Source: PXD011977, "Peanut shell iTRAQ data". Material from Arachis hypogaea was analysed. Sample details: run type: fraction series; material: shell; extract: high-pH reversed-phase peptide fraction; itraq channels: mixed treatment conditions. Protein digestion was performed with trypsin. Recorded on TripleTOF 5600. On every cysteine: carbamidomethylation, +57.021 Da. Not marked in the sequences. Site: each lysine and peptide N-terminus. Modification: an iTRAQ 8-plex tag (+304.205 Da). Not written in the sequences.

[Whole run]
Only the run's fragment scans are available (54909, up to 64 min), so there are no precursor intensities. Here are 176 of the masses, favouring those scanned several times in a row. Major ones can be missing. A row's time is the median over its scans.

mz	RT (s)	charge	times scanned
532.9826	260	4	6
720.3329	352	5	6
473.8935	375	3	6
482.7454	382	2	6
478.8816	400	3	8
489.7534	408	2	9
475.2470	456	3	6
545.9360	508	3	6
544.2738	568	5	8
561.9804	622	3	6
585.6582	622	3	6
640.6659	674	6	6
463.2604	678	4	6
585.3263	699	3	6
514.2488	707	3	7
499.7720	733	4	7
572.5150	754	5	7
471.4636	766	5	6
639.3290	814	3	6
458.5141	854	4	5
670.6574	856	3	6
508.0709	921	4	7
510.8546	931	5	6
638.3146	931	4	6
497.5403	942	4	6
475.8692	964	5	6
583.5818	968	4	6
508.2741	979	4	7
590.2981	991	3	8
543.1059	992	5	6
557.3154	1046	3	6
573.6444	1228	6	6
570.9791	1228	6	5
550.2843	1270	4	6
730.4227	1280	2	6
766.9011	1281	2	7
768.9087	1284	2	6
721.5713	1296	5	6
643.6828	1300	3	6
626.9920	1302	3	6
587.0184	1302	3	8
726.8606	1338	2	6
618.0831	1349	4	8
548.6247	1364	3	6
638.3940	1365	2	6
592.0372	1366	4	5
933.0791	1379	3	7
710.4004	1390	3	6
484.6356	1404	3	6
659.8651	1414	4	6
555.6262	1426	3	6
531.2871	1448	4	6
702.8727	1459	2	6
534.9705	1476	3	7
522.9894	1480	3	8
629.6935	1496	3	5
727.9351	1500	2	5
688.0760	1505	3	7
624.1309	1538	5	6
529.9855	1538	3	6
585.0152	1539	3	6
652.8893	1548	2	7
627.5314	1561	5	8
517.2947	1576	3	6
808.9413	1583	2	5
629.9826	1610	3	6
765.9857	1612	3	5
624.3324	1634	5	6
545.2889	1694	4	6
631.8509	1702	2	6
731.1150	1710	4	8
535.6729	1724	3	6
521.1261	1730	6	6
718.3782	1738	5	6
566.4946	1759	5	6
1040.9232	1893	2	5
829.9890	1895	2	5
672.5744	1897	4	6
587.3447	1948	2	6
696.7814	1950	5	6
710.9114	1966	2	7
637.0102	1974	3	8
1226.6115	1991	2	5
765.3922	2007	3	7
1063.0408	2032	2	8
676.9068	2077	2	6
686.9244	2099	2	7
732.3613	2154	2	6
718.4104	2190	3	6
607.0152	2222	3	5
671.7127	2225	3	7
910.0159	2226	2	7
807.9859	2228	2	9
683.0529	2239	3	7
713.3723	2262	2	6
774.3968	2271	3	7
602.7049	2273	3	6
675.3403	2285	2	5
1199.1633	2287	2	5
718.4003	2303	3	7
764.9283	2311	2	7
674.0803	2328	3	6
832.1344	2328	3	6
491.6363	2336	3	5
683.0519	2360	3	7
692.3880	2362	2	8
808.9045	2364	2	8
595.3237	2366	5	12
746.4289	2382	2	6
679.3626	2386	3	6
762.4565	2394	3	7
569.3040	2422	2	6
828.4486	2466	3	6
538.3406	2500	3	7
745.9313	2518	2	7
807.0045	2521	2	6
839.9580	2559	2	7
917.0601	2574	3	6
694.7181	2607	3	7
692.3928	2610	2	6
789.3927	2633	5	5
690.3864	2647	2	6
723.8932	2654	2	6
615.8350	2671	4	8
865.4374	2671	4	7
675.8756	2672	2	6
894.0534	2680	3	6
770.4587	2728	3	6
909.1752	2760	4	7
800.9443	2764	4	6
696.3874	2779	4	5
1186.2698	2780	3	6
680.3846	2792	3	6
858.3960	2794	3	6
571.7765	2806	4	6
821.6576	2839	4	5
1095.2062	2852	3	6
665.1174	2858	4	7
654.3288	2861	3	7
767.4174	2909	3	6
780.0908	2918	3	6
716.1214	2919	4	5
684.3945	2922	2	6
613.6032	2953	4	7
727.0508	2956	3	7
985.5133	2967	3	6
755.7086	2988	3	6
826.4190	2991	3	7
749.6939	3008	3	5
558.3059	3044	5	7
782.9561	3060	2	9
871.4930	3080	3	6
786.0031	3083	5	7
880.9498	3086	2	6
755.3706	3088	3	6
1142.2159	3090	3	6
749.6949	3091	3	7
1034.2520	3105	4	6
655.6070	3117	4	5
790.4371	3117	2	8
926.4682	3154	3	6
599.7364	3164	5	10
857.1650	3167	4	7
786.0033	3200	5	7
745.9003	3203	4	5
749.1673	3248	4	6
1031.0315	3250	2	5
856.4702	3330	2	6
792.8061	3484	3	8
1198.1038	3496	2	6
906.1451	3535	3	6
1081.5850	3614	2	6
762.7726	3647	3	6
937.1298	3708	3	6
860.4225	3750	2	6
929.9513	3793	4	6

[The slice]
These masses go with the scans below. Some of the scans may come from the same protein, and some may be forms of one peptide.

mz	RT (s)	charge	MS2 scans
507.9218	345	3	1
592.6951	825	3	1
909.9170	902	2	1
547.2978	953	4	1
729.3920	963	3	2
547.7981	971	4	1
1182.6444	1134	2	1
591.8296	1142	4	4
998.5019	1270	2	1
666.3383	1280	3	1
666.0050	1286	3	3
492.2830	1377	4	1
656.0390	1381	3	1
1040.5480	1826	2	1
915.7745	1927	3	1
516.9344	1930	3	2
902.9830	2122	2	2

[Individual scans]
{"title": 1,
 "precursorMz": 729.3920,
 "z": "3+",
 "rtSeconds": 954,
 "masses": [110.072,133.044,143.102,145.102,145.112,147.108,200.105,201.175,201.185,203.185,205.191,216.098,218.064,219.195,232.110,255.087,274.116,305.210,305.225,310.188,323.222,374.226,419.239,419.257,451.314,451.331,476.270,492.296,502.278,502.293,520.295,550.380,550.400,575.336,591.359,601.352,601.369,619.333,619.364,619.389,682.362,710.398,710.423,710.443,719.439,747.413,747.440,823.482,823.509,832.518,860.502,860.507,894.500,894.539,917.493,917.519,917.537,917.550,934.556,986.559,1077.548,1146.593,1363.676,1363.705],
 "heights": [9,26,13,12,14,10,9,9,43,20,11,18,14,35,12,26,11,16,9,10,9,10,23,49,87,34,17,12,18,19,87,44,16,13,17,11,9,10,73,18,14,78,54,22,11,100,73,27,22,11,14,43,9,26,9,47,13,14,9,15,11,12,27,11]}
Hits:
- NTVQLGCSQAICVK, probability 99%
Protein: SCP domain-containing protein (Ahy_Scaffold1g106852, A0A444WSQ4)
Peak labels: 451.31 y1 | 550.38 y2 | 710.42 y3 | 823.51 y4 | 894.54 y5 | 419.26 b1 | 520.30 b2 | 619.36 b3 | 747.44 b4 | 860.51 b5 | 917.54 b6 | 1077.55 b7 | 1363.71 b10 | 502.29 b2-H2O | 601.37 b3-H2O | 1146.59 b8-H2O | 719.44 a4 | 832.52 a5 | 216.10 SQ internal | 133.04 imm C(cam) | 305.21 whole tag

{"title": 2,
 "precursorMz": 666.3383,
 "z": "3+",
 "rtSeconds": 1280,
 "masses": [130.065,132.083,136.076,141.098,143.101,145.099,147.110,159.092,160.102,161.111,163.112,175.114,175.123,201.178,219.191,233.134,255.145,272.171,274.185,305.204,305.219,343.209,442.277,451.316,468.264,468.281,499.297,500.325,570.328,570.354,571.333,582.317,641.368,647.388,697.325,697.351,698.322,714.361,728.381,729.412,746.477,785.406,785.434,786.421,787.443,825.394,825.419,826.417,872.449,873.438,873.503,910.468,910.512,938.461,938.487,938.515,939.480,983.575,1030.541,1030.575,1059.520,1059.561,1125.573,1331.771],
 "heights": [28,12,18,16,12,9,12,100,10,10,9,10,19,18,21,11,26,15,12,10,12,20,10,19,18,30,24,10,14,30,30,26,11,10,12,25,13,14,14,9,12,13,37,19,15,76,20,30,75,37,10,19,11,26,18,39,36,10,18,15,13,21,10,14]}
Hits:
- YGGN(deam)QLWSGSAAGVAPR at M+1, probability 90%
Protein: SCP domain-containing protein (Ahy_Scaffold1g106852, A0A444WSQ4)
Peak labels: 272.17 y2 | 343.21 y3 | 442.28 y4 | 499.30 y5 | 570.33 y6 | 641.37 y7 | 785.43 y9 | 872.45 y10 | 468.28 b1 | 582.32 b3 | 697.35 b4 | 825.39 b5 | 938.49 b6 | 255.15 y2-NH3 | 136.08 imm Y | 159.09 imm W | 571.33 y6 M+1

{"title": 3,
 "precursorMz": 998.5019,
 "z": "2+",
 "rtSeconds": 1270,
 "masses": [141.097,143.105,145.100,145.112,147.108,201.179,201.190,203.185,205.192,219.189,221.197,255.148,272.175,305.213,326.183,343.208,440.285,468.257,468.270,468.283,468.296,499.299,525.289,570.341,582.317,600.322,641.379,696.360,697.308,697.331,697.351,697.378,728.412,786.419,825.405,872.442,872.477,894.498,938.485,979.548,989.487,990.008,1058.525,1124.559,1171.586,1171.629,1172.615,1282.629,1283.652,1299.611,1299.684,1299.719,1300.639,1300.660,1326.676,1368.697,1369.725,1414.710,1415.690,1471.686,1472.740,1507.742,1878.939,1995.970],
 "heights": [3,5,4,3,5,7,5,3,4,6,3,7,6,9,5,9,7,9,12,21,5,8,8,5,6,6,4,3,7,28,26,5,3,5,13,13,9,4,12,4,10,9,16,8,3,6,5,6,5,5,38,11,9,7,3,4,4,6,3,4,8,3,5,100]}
Hits:
- YGGN(deam)QLWSGSAAGVAPR, probability 50%
- YGGNQ(deam)LWSGSAAGVAPR, probability 50%
Protein: SCP domain-containing protein (Ahy_Scaffold1g106852, A0A444WSQ4)
Peak labels under the best match: 272.18 y2 | 343.21 y3 | 499.30 y5 | 570.34 y6 | 641.38 y7 | 728.41 y8 | 872.44 y10 | 1058.53 y11 | 1171.63 y12 | 1299.68 y13 | 1414.71 y14 | 468.27 b1 | 525.29 b2 | 582.32 b3 | 697.35 b4 | 825.41 b5 | 938.49 b6 | 1124.56 b7 | 255.15 y2-NH3 | 326.18 y3-NH3 | 1282.63 y13-NH3 | 440.29 a1 | 990.01 prec-NH3++ | 305.21 whole tag

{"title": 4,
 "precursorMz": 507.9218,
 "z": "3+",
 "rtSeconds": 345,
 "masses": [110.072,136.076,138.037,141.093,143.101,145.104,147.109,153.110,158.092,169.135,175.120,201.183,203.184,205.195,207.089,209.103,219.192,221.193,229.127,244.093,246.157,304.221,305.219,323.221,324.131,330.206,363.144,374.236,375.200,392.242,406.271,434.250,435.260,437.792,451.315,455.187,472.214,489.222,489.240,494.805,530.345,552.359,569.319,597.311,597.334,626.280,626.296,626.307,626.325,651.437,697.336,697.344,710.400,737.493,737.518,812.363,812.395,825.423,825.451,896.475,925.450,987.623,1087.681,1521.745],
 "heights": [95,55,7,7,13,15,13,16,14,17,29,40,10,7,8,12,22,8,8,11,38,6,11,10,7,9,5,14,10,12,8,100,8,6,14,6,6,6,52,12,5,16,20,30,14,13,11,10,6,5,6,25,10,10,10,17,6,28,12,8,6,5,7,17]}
Hits:
- EYLDAHNEAR, probability 99%
Protein: SCP domain-containing protein (Ahy_Scaffold1g106852, A0A444WSQ4)
Peak labels: 175.12 y1 | 246.16 y2 | 375.20 y3 | 489.24 y4 | 626.30 y5 | 697.34 y6 | 812.36 y7 | 925.45 y8 | 434.25 b1 | 597.31 b2 | 710.40 b3 | 825.42 b4 | 896.48 b5 | 158.09 y1-NH3 | 229.13 y2-NH3 | 472.21 y4-NH3 | 569.32 a2 | 209.10 AH internal | 244.09 NE internal | 324.13 DAH internal | 110.07 imm H | 136.08 imm Y

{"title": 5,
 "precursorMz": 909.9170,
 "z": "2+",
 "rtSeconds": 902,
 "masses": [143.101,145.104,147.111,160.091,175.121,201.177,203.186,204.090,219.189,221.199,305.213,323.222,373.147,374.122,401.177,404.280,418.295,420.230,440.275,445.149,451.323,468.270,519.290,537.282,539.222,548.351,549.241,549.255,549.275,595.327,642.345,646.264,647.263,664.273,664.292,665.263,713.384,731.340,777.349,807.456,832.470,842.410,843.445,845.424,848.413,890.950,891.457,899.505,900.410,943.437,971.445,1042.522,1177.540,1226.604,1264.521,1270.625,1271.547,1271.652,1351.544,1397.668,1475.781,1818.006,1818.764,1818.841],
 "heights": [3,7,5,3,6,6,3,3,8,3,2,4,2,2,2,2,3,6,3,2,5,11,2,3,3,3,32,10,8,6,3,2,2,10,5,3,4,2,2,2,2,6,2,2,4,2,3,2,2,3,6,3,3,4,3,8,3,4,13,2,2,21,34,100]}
Hits:
- YSSAEEALN(deam)GGMER, probability 99%
Protein: anthranilate synthase (Ahy_B09g099660, A0A444XUC6)
Peak labels: 175.12 y1 | 549.24 y5 | 664.27 y6 | 777.35 y7 | 468.27 b1 | 642.35 b3 | 713.38 b4 | 842.41 b5 | 971.45 b6 | 1270.63 b9 | 646.26 y6-H2O | 440.28 a1 | 1818.84 prec | 305.21 whole tag

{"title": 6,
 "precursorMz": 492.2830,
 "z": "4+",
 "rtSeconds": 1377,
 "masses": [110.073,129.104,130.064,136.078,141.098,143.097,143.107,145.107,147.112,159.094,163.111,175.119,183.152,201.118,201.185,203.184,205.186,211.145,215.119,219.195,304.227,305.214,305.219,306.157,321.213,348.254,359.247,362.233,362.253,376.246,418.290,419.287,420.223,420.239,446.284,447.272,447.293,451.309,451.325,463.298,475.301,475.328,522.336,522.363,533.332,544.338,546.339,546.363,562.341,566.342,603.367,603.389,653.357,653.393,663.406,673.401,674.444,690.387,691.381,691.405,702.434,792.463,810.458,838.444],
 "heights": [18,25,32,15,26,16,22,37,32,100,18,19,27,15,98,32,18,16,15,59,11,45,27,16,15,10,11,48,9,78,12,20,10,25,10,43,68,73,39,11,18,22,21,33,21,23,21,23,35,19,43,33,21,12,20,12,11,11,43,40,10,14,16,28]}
Hits:
- AAVGVQPLSWSDK, probability 99%
Protein: SCP domain-containing protein (Ahy_Scaffold1g106852, A0A444WSQ4)
Peak labels: 451.33 y1 | 566.34 y2 | 420.24 y4++ | 376.25 b1 | 447.29 b2 | 546.36 b3 | 603.37 b4 | 702.43 b5 | 348.25 a1 | 419.29 a2 | 159.09 imm W | 305.21 whole tag

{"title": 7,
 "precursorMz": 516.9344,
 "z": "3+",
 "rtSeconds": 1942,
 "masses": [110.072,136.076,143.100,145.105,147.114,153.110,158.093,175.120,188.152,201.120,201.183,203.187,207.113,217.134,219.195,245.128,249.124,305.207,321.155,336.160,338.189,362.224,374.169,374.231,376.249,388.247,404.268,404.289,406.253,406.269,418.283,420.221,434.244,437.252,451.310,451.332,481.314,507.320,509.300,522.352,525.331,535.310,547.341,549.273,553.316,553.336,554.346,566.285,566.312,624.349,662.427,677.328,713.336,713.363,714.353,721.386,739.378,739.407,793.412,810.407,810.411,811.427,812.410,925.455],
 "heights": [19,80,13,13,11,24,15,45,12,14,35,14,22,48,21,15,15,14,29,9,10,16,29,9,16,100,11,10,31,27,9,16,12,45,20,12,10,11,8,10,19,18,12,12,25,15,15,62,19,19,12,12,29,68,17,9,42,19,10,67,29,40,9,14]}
Hits:
- TFADPFEVYR, probability 99%
Protein: anthranilate synthase (Ahy_B09g099660, A0A444XUC6)
Peak labels: 175.12 y1 | 437.25 y3 | 566.29 y4 | 713.36 y5 | 810.41 y6 | 925.46 y7 | 406.25 b1 | 553.34 b2 | 739.38 b4 | 158.09 y1-NH3 | 321.16 y2-NH3 | 420.22 y3-NH3 | 549.27 y4-NH3 | 535.31 b2-H2O | 721.39 b4-H2O | 525.33 a2 | 374.17 PFE internal | 136.08 imm Y

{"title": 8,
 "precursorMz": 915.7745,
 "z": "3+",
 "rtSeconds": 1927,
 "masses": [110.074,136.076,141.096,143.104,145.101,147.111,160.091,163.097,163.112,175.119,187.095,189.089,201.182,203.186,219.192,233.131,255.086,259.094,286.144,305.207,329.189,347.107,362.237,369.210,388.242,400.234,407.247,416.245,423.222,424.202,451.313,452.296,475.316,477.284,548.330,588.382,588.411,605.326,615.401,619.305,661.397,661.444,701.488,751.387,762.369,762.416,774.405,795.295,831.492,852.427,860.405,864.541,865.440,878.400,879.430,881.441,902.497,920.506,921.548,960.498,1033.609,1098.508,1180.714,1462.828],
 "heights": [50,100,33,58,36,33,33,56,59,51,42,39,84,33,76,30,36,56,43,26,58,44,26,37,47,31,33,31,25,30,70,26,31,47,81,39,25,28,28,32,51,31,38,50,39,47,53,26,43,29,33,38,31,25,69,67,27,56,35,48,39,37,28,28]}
Hits:
- TAALSTALFNDGASCGECYK at M+1, probability 20%
- TAALSTALFN(deam)DGASCGECYK, probability 10%
- something else, probability 70%
Protein: Expansin (Ahy_B06g079799, A0A444YG98), if the peptide is right
Peak labels under the best match: 451.31 y1 | 774.41 y3 | 548.33 b3 | 1033.61 b8 | 831.49 b6-H2O | 136.08 imm Y

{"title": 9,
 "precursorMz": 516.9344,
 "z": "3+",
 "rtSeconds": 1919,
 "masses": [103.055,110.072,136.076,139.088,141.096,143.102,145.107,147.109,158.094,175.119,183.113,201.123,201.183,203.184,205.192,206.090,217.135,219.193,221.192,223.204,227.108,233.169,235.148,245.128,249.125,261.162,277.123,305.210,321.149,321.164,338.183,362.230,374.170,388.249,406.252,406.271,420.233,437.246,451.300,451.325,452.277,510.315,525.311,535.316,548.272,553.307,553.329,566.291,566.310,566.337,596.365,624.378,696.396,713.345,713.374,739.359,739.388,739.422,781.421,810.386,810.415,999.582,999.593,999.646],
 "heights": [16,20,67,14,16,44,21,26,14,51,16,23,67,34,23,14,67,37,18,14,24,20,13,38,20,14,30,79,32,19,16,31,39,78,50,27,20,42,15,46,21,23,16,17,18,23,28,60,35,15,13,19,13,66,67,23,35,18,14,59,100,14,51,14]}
The same precursor as scan 7 and at about the same time. Recurring here: scan 7's b2, b4, y1, y3, y4, y5 and y6.
Hits:
- TFADPFEVYR, probability 99%
Protein: anthranilate synthase (Ahy_B09g099660, A0A444XUC6)
Peak labels: 175.12 y1 | 338.18 y2 | 437.25 y3 | 566.29 y4 | 713.37 y5 | 810.42 y6 | 553.33 b2 | 624.38 b3 | 739.39 b4 | 158.09 y1-NH3 | 535.32 b2-H2O | 596.37 a3 | 374.17 PFE internal | 136.08 imm Y

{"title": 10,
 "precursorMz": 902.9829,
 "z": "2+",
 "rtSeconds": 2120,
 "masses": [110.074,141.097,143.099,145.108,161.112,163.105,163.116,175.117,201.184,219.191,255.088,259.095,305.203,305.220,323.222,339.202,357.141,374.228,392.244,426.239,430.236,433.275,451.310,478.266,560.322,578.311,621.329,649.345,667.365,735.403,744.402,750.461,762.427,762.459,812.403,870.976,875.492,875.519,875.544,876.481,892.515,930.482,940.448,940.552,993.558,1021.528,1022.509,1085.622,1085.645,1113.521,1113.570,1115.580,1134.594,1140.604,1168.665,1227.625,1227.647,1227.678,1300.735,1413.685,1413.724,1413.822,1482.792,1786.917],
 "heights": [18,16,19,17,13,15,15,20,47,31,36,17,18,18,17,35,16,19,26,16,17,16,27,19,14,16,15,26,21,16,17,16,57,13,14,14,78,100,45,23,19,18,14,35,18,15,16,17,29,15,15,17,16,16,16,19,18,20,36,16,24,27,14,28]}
Hits:
- SWSFTSTLITTTR, probability 90%
Peak labels: 175.12 y1 | 478.27 y4 | 892.52 y8 | 993.56 y9 | 1140.60 y10 | 1227.65 y11 | 1413.72 y12 | 392.24 b1 | 875.49 y8-NH3 | 560.32 b2-H2O
Another precursor seems to contribute: QESILPLQSLQTGS [z=2] - 649.35 b3 | 762.43 b4 | 930.48 y9 | 1085.65 b7 | 1300.74 b9 | 1413.82 b10

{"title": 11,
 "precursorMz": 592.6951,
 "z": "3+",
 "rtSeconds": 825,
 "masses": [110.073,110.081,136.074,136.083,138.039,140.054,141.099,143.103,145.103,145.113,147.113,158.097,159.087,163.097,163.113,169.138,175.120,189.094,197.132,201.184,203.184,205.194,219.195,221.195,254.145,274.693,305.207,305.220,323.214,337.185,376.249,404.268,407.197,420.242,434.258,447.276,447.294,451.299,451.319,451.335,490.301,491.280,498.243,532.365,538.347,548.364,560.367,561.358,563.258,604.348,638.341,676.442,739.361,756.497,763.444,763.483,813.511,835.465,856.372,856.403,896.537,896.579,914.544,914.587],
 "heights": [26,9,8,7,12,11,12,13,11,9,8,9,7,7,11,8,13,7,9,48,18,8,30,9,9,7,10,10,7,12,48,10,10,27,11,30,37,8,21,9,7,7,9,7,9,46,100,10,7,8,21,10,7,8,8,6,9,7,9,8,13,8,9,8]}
Hits:
- AALPVGTVSGAPK, probability 99%
Protein: anthranilate synthase (Ahy_B09g099660, A0A444XUC6)
Peak labels: 451.32 y1 | 548.36 y2 | 274.69 y2++ | 676.44 y4 | 376.25 b1 | 447.29 b2 | 560.37 b3 | 756.50 b5 | 813.51 b6 | 914.54 b7 | 896.54 b7-H2O | 532.37 a3

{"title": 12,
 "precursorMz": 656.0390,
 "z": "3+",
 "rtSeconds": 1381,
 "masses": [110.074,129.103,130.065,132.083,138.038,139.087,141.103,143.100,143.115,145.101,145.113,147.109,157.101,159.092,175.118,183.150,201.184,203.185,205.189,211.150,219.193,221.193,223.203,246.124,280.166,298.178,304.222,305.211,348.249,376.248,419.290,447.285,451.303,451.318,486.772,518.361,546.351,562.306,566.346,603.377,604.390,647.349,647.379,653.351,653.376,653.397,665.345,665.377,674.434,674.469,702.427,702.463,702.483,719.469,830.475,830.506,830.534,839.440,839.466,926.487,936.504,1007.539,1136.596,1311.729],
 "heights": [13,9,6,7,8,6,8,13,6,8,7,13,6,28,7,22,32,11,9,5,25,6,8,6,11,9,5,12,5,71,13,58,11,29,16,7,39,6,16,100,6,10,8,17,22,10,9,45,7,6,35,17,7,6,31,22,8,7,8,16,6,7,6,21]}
The same neutral mass as scan 6, in a different charge state and at about the same time. Shared peaks include scan 6's b1, b2, b3, b4, y1 and y2.
Hits:
- AAVGVQPLSWSDK, probability 99%
Protein: SCP domain-containing protein (Ahy_Scaffold1g106852, A0A444WSQ4)
Peak labels: 451.32 y1 | 566.35 y2 | 653.38 y3 | 839.47 y4 | 926.49 y5 | 376.25 b1 | 447.29 b2 | 546.35 b3 | 603.38 b4 | 830.51 b6 | 348.25 a1 | 419.29 a2 | 518.36 a3 | 280.17 PLS-H2O internal | 298.18 PLS internal | 159.09 imm W | 305.21 whole tag

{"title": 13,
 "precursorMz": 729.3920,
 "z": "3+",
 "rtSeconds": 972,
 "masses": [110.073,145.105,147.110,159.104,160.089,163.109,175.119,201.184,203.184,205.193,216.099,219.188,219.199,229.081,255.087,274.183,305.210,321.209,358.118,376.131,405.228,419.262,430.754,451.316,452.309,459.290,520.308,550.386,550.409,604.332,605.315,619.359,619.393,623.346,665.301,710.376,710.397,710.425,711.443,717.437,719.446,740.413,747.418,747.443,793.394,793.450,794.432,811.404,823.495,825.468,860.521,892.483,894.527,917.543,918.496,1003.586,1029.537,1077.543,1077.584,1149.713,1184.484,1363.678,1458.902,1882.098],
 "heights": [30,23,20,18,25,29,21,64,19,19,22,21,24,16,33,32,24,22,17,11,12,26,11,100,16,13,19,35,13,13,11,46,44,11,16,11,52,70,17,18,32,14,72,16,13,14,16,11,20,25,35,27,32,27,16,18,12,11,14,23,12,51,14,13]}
Same precursor as scan 1 and at about the same time. Shared peaks include scan 1's b5, b6, b10, y1, y2, y3, y4 and y5.
Hits:
- NTVQLGCSQAICVK, probability 99%
Protein: SCP domain-containing protein (Ahy_Scaffold1g106852, A0A444WSQ4)
Peak labels: 451.32 y1 | 550.39 y2 | 710.43 y3 | 823.50 y4 | 894.53 y5 | 419.26 b1 | 520.31 b2 | 747.42 b4 | 860.52 b5 | 917.54 b6 | 1077.58 b7 | 1363.68 b10 | 358.12 CSQ-H2O internal | 376.13 CSQ internal

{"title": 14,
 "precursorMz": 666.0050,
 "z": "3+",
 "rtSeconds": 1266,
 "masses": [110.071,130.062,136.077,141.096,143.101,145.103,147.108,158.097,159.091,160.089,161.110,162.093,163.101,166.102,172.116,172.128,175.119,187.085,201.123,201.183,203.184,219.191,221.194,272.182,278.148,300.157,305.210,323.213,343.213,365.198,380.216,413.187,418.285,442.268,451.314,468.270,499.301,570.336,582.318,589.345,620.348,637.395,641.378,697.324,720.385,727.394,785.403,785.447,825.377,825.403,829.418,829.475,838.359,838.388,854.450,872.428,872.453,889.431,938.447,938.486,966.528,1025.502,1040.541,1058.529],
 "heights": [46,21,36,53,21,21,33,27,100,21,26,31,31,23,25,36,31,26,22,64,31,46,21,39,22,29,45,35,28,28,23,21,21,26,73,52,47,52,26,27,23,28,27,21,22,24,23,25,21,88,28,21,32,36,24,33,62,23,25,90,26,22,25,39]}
Hits:
- YGGN(deam)QLWSGSAAGVAPR, probability 65%
- YGGNQ(deam)LWSGSAAGVAPR, probability 25%
Protein: SCP domain-containing protein (Ahy_Scaffold1g106852, A0A444WSQ4)
Peak labels under the best match: 175.12 y1 | 343.21 y3 | 499.30 y5 | 570.34 y6 | 641.38 y7 | 872.45 y10 | 1058.53 y11 | 468.27 b1 | 582.32 b3 | 825.40 b5 | 938.49 b6 | 854.45 y10-H2O | 1040.54 y11-H2O | 136.08 imm Y | 159.09 imm W | 305.21 whole tag

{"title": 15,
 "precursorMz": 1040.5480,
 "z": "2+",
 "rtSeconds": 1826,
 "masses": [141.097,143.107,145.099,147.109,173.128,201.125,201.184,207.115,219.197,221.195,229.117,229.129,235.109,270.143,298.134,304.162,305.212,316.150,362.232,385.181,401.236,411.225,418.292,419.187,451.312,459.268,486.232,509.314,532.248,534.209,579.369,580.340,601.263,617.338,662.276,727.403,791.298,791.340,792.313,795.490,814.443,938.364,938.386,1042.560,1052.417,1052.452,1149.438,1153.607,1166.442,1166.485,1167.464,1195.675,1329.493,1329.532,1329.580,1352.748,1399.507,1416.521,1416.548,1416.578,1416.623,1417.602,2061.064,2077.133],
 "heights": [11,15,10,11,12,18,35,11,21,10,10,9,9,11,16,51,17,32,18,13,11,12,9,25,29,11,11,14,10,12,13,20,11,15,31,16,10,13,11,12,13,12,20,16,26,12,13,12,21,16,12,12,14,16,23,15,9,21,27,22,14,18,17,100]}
Hits:
- GFAFSIDSSGLDQK, probability 90%
Protein: Ycf2 N-terminal domain-containing protein (Ahy_A01g002236, A0A445EQM5)
Peak labels: 451.31 y1 | 579.37 y2 | 1153.61 y8 | 362.23 b1 | 580.34 b3 | 727.40 b4 | 814.44 b5 | 1042.56 b7 | 305.21 whole tag

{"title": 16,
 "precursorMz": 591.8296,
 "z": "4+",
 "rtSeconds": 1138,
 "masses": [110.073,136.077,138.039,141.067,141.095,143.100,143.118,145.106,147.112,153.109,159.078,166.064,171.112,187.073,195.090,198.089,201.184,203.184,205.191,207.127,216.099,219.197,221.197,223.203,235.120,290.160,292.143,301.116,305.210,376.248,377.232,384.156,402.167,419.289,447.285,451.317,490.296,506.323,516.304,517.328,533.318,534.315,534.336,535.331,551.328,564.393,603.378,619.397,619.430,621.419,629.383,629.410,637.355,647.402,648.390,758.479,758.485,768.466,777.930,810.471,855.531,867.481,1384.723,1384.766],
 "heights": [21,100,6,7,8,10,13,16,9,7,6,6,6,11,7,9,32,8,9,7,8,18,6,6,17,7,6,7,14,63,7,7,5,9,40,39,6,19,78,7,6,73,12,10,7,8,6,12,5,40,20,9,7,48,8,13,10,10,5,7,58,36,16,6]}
Hits:
- AASLYGLGENTQPHGIK, probability 99%
Protein: Alpha-xylosidase (Ahy_B05g076405, A0A444Z364)
Peak labels: 451.32 y1 | 564.39 y2 | 621.42 y3 | 758.49 y4 | 855.53 y5 | 1384.77 y10 | 777.93 y12++ | 376.25 b1 | 447.29 b2 | 534.32 b3 | 647.40 b4 | 810.47 b5 | 867.48 b6 | 516.30 b3-H2O | 629.38 b4-H2O | 419.29 a2 | 506.32 a3 | 143.12 GL-CO internal | 171.11 GL internal | 216.10 NT internal | 235.12 PH internal | 301.12 GEN internal | 110.07 imm H | 136.08 imm Y | 305.21 whole tag

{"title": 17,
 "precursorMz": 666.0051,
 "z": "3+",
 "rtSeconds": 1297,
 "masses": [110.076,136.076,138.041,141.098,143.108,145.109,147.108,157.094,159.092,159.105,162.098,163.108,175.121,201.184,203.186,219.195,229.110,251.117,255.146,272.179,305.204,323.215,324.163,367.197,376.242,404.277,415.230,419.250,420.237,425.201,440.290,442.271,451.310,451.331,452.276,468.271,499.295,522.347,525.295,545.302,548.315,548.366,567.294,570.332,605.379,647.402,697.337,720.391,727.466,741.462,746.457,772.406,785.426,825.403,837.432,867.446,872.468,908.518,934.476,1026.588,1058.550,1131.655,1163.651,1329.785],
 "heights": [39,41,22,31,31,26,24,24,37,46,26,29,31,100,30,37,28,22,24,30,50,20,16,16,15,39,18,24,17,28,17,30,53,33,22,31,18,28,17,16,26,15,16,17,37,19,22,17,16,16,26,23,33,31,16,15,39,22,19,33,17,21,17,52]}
Hits:
- YGGN(deam)QLWSGSAAGVAPR, probability 95%
Protein: SCP domain-containing protein (Ahy_Scaffold1g106852, A0A444WSQ4)
Peak labels: 175.12 y1 | 442.27 y4 | 499.30 y5 | 570.33 y6 | 785.43 y9 | 872.47 y10 | 1058.55 y11 | 468.27 b1 | 525.30 b2 | 697.34 b4 | 825.40 b5 | 255.15 y2-NH3 | 136.08 imm Y | 159.09 imm W

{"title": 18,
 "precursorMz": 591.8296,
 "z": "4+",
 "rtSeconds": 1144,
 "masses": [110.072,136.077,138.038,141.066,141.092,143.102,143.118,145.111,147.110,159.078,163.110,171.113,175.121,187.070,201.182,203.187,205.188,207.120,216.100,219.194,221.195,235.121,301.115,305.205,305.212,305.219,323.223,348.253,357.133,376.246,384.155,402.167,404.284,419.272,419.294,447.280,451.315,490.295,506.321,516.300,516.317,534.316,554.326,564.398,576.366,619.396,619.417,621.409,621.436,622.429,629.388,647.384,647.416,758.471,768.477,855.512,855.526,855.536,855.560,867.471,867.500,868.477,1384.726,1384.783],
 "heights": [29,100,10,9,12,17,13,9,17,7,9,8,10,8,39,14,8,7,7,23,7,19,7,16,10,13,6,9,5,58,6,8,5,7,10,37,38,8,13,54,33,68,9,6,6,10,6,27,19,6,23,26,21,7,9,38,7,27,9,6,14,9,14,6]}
Same precursor as scan 16 and at about the same time. The peaks in common include that scan's b1, b2, b3, b6, y1, y2, y4 and y5.
Hits:
- AASLYGLGENTQPHGIK, probability 99%
Protein: Alpha-xylosidase (Ahy_B05g076405, A0A444Z364)
Peak labels: 451.32 y1 | 564.40 y2 | 621.44 y3 | 758.47 y4 | 855.54 y5 | 1384.73 y10 | 376.25 b1 | 447.28 b2 | 534.32 b3 | 867.50 b6 | 516.30 b3-H2O | 629.39 b4-H2O | 348.25 a1 | 419.29 a2 | 506.32 a3 | 143.12 GL-CO internal | 171.11 GL internal | 187.07 GE internal | 110.07 imm H | 136.08 imm Y | 305.21 whole tag

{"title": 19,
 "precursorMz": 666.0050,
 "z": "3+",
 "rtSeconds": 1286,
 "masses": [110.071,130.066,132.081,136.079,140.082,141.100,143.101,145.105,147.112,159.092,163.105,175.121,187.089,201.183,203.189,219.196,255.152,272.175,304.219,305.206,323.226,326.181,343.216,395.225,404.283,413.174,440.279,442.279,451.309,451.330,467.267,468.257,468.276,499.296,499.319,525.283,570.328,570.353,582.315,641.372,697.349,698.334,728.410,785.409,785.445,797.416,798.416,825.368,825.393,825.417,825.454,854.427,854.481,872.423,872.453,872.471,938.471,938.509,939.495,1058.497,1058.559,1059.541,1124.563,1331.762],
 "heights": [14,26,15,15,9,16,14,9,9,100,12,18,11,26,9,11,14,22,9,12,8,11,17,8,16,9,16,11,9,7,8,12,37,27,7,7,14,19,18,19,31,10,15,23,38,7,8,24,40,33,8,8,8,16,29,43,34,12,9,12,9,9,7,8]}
Same precursor as scan 17 and at about the same time. The peaks in common include scan 17's b1, b4, b5, y1, y4, y5, y6 and y10.
Hits:
- YGGN(deam)QLWSGSAAGVAPR, probability 98%
Protein: SCP domain-containing protein (Ahy_Scaffold1g106852, A0A444WSQ4)
Peak labels: 175.12 y1 | 272.18 y2 | 343.22 y3 | 442.28 y4 | 499.30 y5 | 570.33 y6 | 641.37 y7 | 728.41 y8 | 872.45 y10 | 468.28 b1 | 582.32 b3 | 697.35 b4 | 825.39 b5 | 938.47 b6 | 1124.56 b7 | 326.18 y3-NH3 | 440.28 a1 | 159.09 imm W

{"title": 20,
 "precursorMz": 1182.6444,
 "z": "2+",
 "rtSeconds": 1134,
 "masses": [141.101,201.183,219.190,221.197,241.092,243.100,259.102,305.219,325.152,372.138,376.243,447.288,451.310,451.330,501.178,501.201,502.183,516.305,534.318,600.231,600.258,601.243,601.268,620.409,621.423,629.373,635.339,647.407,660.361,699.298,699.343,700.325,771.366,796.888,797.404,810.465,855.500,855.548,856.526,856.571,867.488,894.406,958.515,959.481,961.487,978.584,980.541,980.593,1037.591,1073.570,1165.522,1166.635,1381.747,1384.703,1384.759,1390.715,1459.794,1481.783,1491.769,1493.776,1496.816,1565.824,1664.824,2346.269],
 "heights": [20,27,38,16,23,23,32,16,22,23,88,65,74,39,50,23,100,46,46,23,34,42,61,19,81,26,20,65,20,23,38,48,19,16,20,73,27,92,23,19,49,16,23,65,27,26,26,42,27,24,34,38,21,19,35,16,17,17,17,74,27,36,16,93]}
Same neutral mass as scan 16, in a different charge state and at about the same time. Shared peaks include that scan's b2, b3, b4, b5, b6, y1, y3 and y10.
Hits:
- AASLYGLGENTQPHGIK, probability 99%
Protein: Alpha-xylosidase (Ahy_B05g076405, A0A444Z364)
Peak labels: 451.31 y1 | 621.42 y3 | 1384.76 y10 | 376.24 b1 | 447.29 b2 | 534.32 b3 | 647.41 b4 | 810.47 b5 | 867.49 b6 | 1037.59 b8 | 1166.64 b9 | 516.31 b3-H2O | 1491.77 b12-H2O

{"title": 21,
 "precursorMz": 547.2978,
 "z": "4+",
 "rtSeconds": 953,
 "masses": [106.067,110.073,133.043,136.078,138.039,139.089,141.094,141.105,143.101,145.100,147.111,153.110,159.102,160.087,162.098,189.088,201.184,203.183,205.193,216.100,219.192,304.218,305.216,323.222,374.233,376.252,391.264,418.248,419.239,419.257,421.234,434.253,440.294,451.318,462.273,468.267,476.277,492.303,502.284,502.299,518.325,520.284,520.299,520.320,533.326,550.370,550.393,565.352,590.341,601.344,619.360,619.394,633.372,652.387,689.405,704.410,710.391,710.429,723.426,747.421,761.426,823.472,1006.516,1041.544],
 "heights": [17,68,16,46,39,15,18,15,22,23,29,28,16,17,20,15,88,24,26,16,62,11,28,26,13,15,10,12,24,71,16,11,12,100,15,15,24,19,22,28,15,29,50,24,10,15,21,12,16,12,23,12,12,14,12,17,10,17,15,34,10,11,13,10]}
Same neutral mass as scan 1, at another charge and at about the same time. The peaks in common include that scan's b1, b2, b3, y1, y2 and y3.
Hits:
- NTVQLGCSQAICVK, probability 99%
Protein: SCP domain-containing protein (Ahy_Scaffold1g106852, A0A444WSQ4)
Peak labels: 451.32 y1 | 550.39 y2 | 710.43 y3 | 419.26 b1 | 520.30 b2 | 619.36 b3 | 747.42 b4 | 502.30 b2-H2O | 391.26 a1 | 492.30 a2 | 133.04 imm C(cam)

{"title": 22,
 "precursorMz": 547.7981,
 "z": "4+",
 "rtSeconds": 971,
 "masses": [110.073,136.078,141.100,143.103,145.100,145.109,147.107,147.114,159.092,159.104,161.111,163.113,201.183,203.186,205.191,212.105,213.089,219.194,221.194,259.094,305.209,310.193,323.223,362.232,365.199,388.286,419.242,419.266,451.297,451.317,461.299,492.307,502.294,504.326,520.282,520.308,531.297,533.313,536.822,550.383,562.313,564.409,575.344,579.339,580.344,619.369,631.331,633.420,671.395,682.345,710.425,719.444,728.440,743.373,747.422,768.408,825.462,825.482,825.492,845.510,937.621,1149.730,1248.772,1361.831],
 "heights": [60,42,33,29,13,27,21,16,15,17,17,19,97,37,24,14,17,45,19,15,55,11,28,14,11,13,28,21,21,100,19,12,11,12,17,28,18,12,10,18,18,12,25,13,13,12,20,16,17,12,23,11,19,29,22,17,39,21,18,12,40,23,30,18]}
Hits:
- NTVQLGCSQAICVK at M+2, probability 90%
Protein: SCP domain-containing protein (Ahy_Scaffold1g106852, A0A444WSQ4)
Peak labels: 451.32 y1 | 550.38 y2 | 710.43 y3 | 520.31 b2 | 619.37 b3 | 747.42 b4 | 502.29 b2-H2O | 492.31 a2 | 305.21 whole tag

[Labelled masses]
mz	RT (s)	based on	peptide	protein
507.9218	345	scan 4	EYLDAHNEAR	SCP domain-containing protein (A0A444WSQ4)
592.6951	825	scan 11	AALPVGTVSGAPK	anthranilate synthase (A0A444XUC6)
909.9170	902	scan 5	YSSAEEALN(deam)GGMER	anthranilate synthase (A0A444XUC6)
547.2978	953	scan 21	NTVQLGCSQAICVK	SCP domain-containing protein (A0A444WSQ4)
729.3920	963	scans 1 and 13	NTVQLGCSQAICVK	SCP domain-containing protein (A0A444WSQ4)
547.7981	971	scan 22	NTVQLGCSQAICVK at M+2	SCP domain-containing protein (A0A444WSQ4)
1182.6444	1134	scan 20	AASLYGLGENTQPHGIK	Alpha-xylosidase (A0A444Z364)
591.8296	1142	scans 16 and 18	AASLYGLGENTQPHGIK	Alpha-xylosidase (A0A444Z364)
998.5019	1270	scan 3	YGGN(deam)QLWSGSAAGVAPR (site uncertain)	SCP domain-containing protein (A0A444WSQ4)
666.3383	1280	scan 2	YGGN(deam)QLWSGSAAGVAPR at M+1	SCP domain-containing protein (A0A444WSQ4)
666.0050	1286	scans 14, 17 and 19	YGGN(deam)QLWSGSAAGVAPR	SCP domain-containing protein (A0A444WSQ4)
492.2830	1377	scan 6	AAVGVQPLSWSDK	SCP domain-containing protein (A0A444WSQ4)
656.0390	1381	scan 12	AAVGVQPLSWSDK	SCP domain-containing protein (A0A444WSQ4)
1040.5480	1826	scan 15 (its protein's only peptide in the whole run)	GFAFSIDSSGLDQK	Ycf2 N-terminal domain-containing protein (A0A445EQM5) (rests on one peptide)
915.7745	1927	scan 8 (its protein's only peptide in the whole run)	TAALSTALFNDGASCGECYK at M+1 (only a guess)	Expansin (A0A444YG98), if the peptide is right (rests on one peptide)
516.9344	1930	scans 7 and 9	TFADPFEVYR	anthranilate synthase (A0A444XUC6)
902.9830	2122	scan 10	SWSFTSTLITTTR	-

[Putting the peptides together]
- Scans 1, 2, 3, 4, 6, 12, 13, 14, 17, 19, 21 and 22: 4 peptides of SCP domain-containing protein (Ahy_Scaffold1g106852, A0A444WSQ4). These scans cover residues 30-52, 80-96 and 132-145 of its 167 residues.
- Scans 5, 7, 9 and 11: 3 peptides of anthranilate synthase (Ahy_B09g099660, A0A444XUC6). These scans cover residues 236-249, 320-329 and 458-470 of its 578 residues.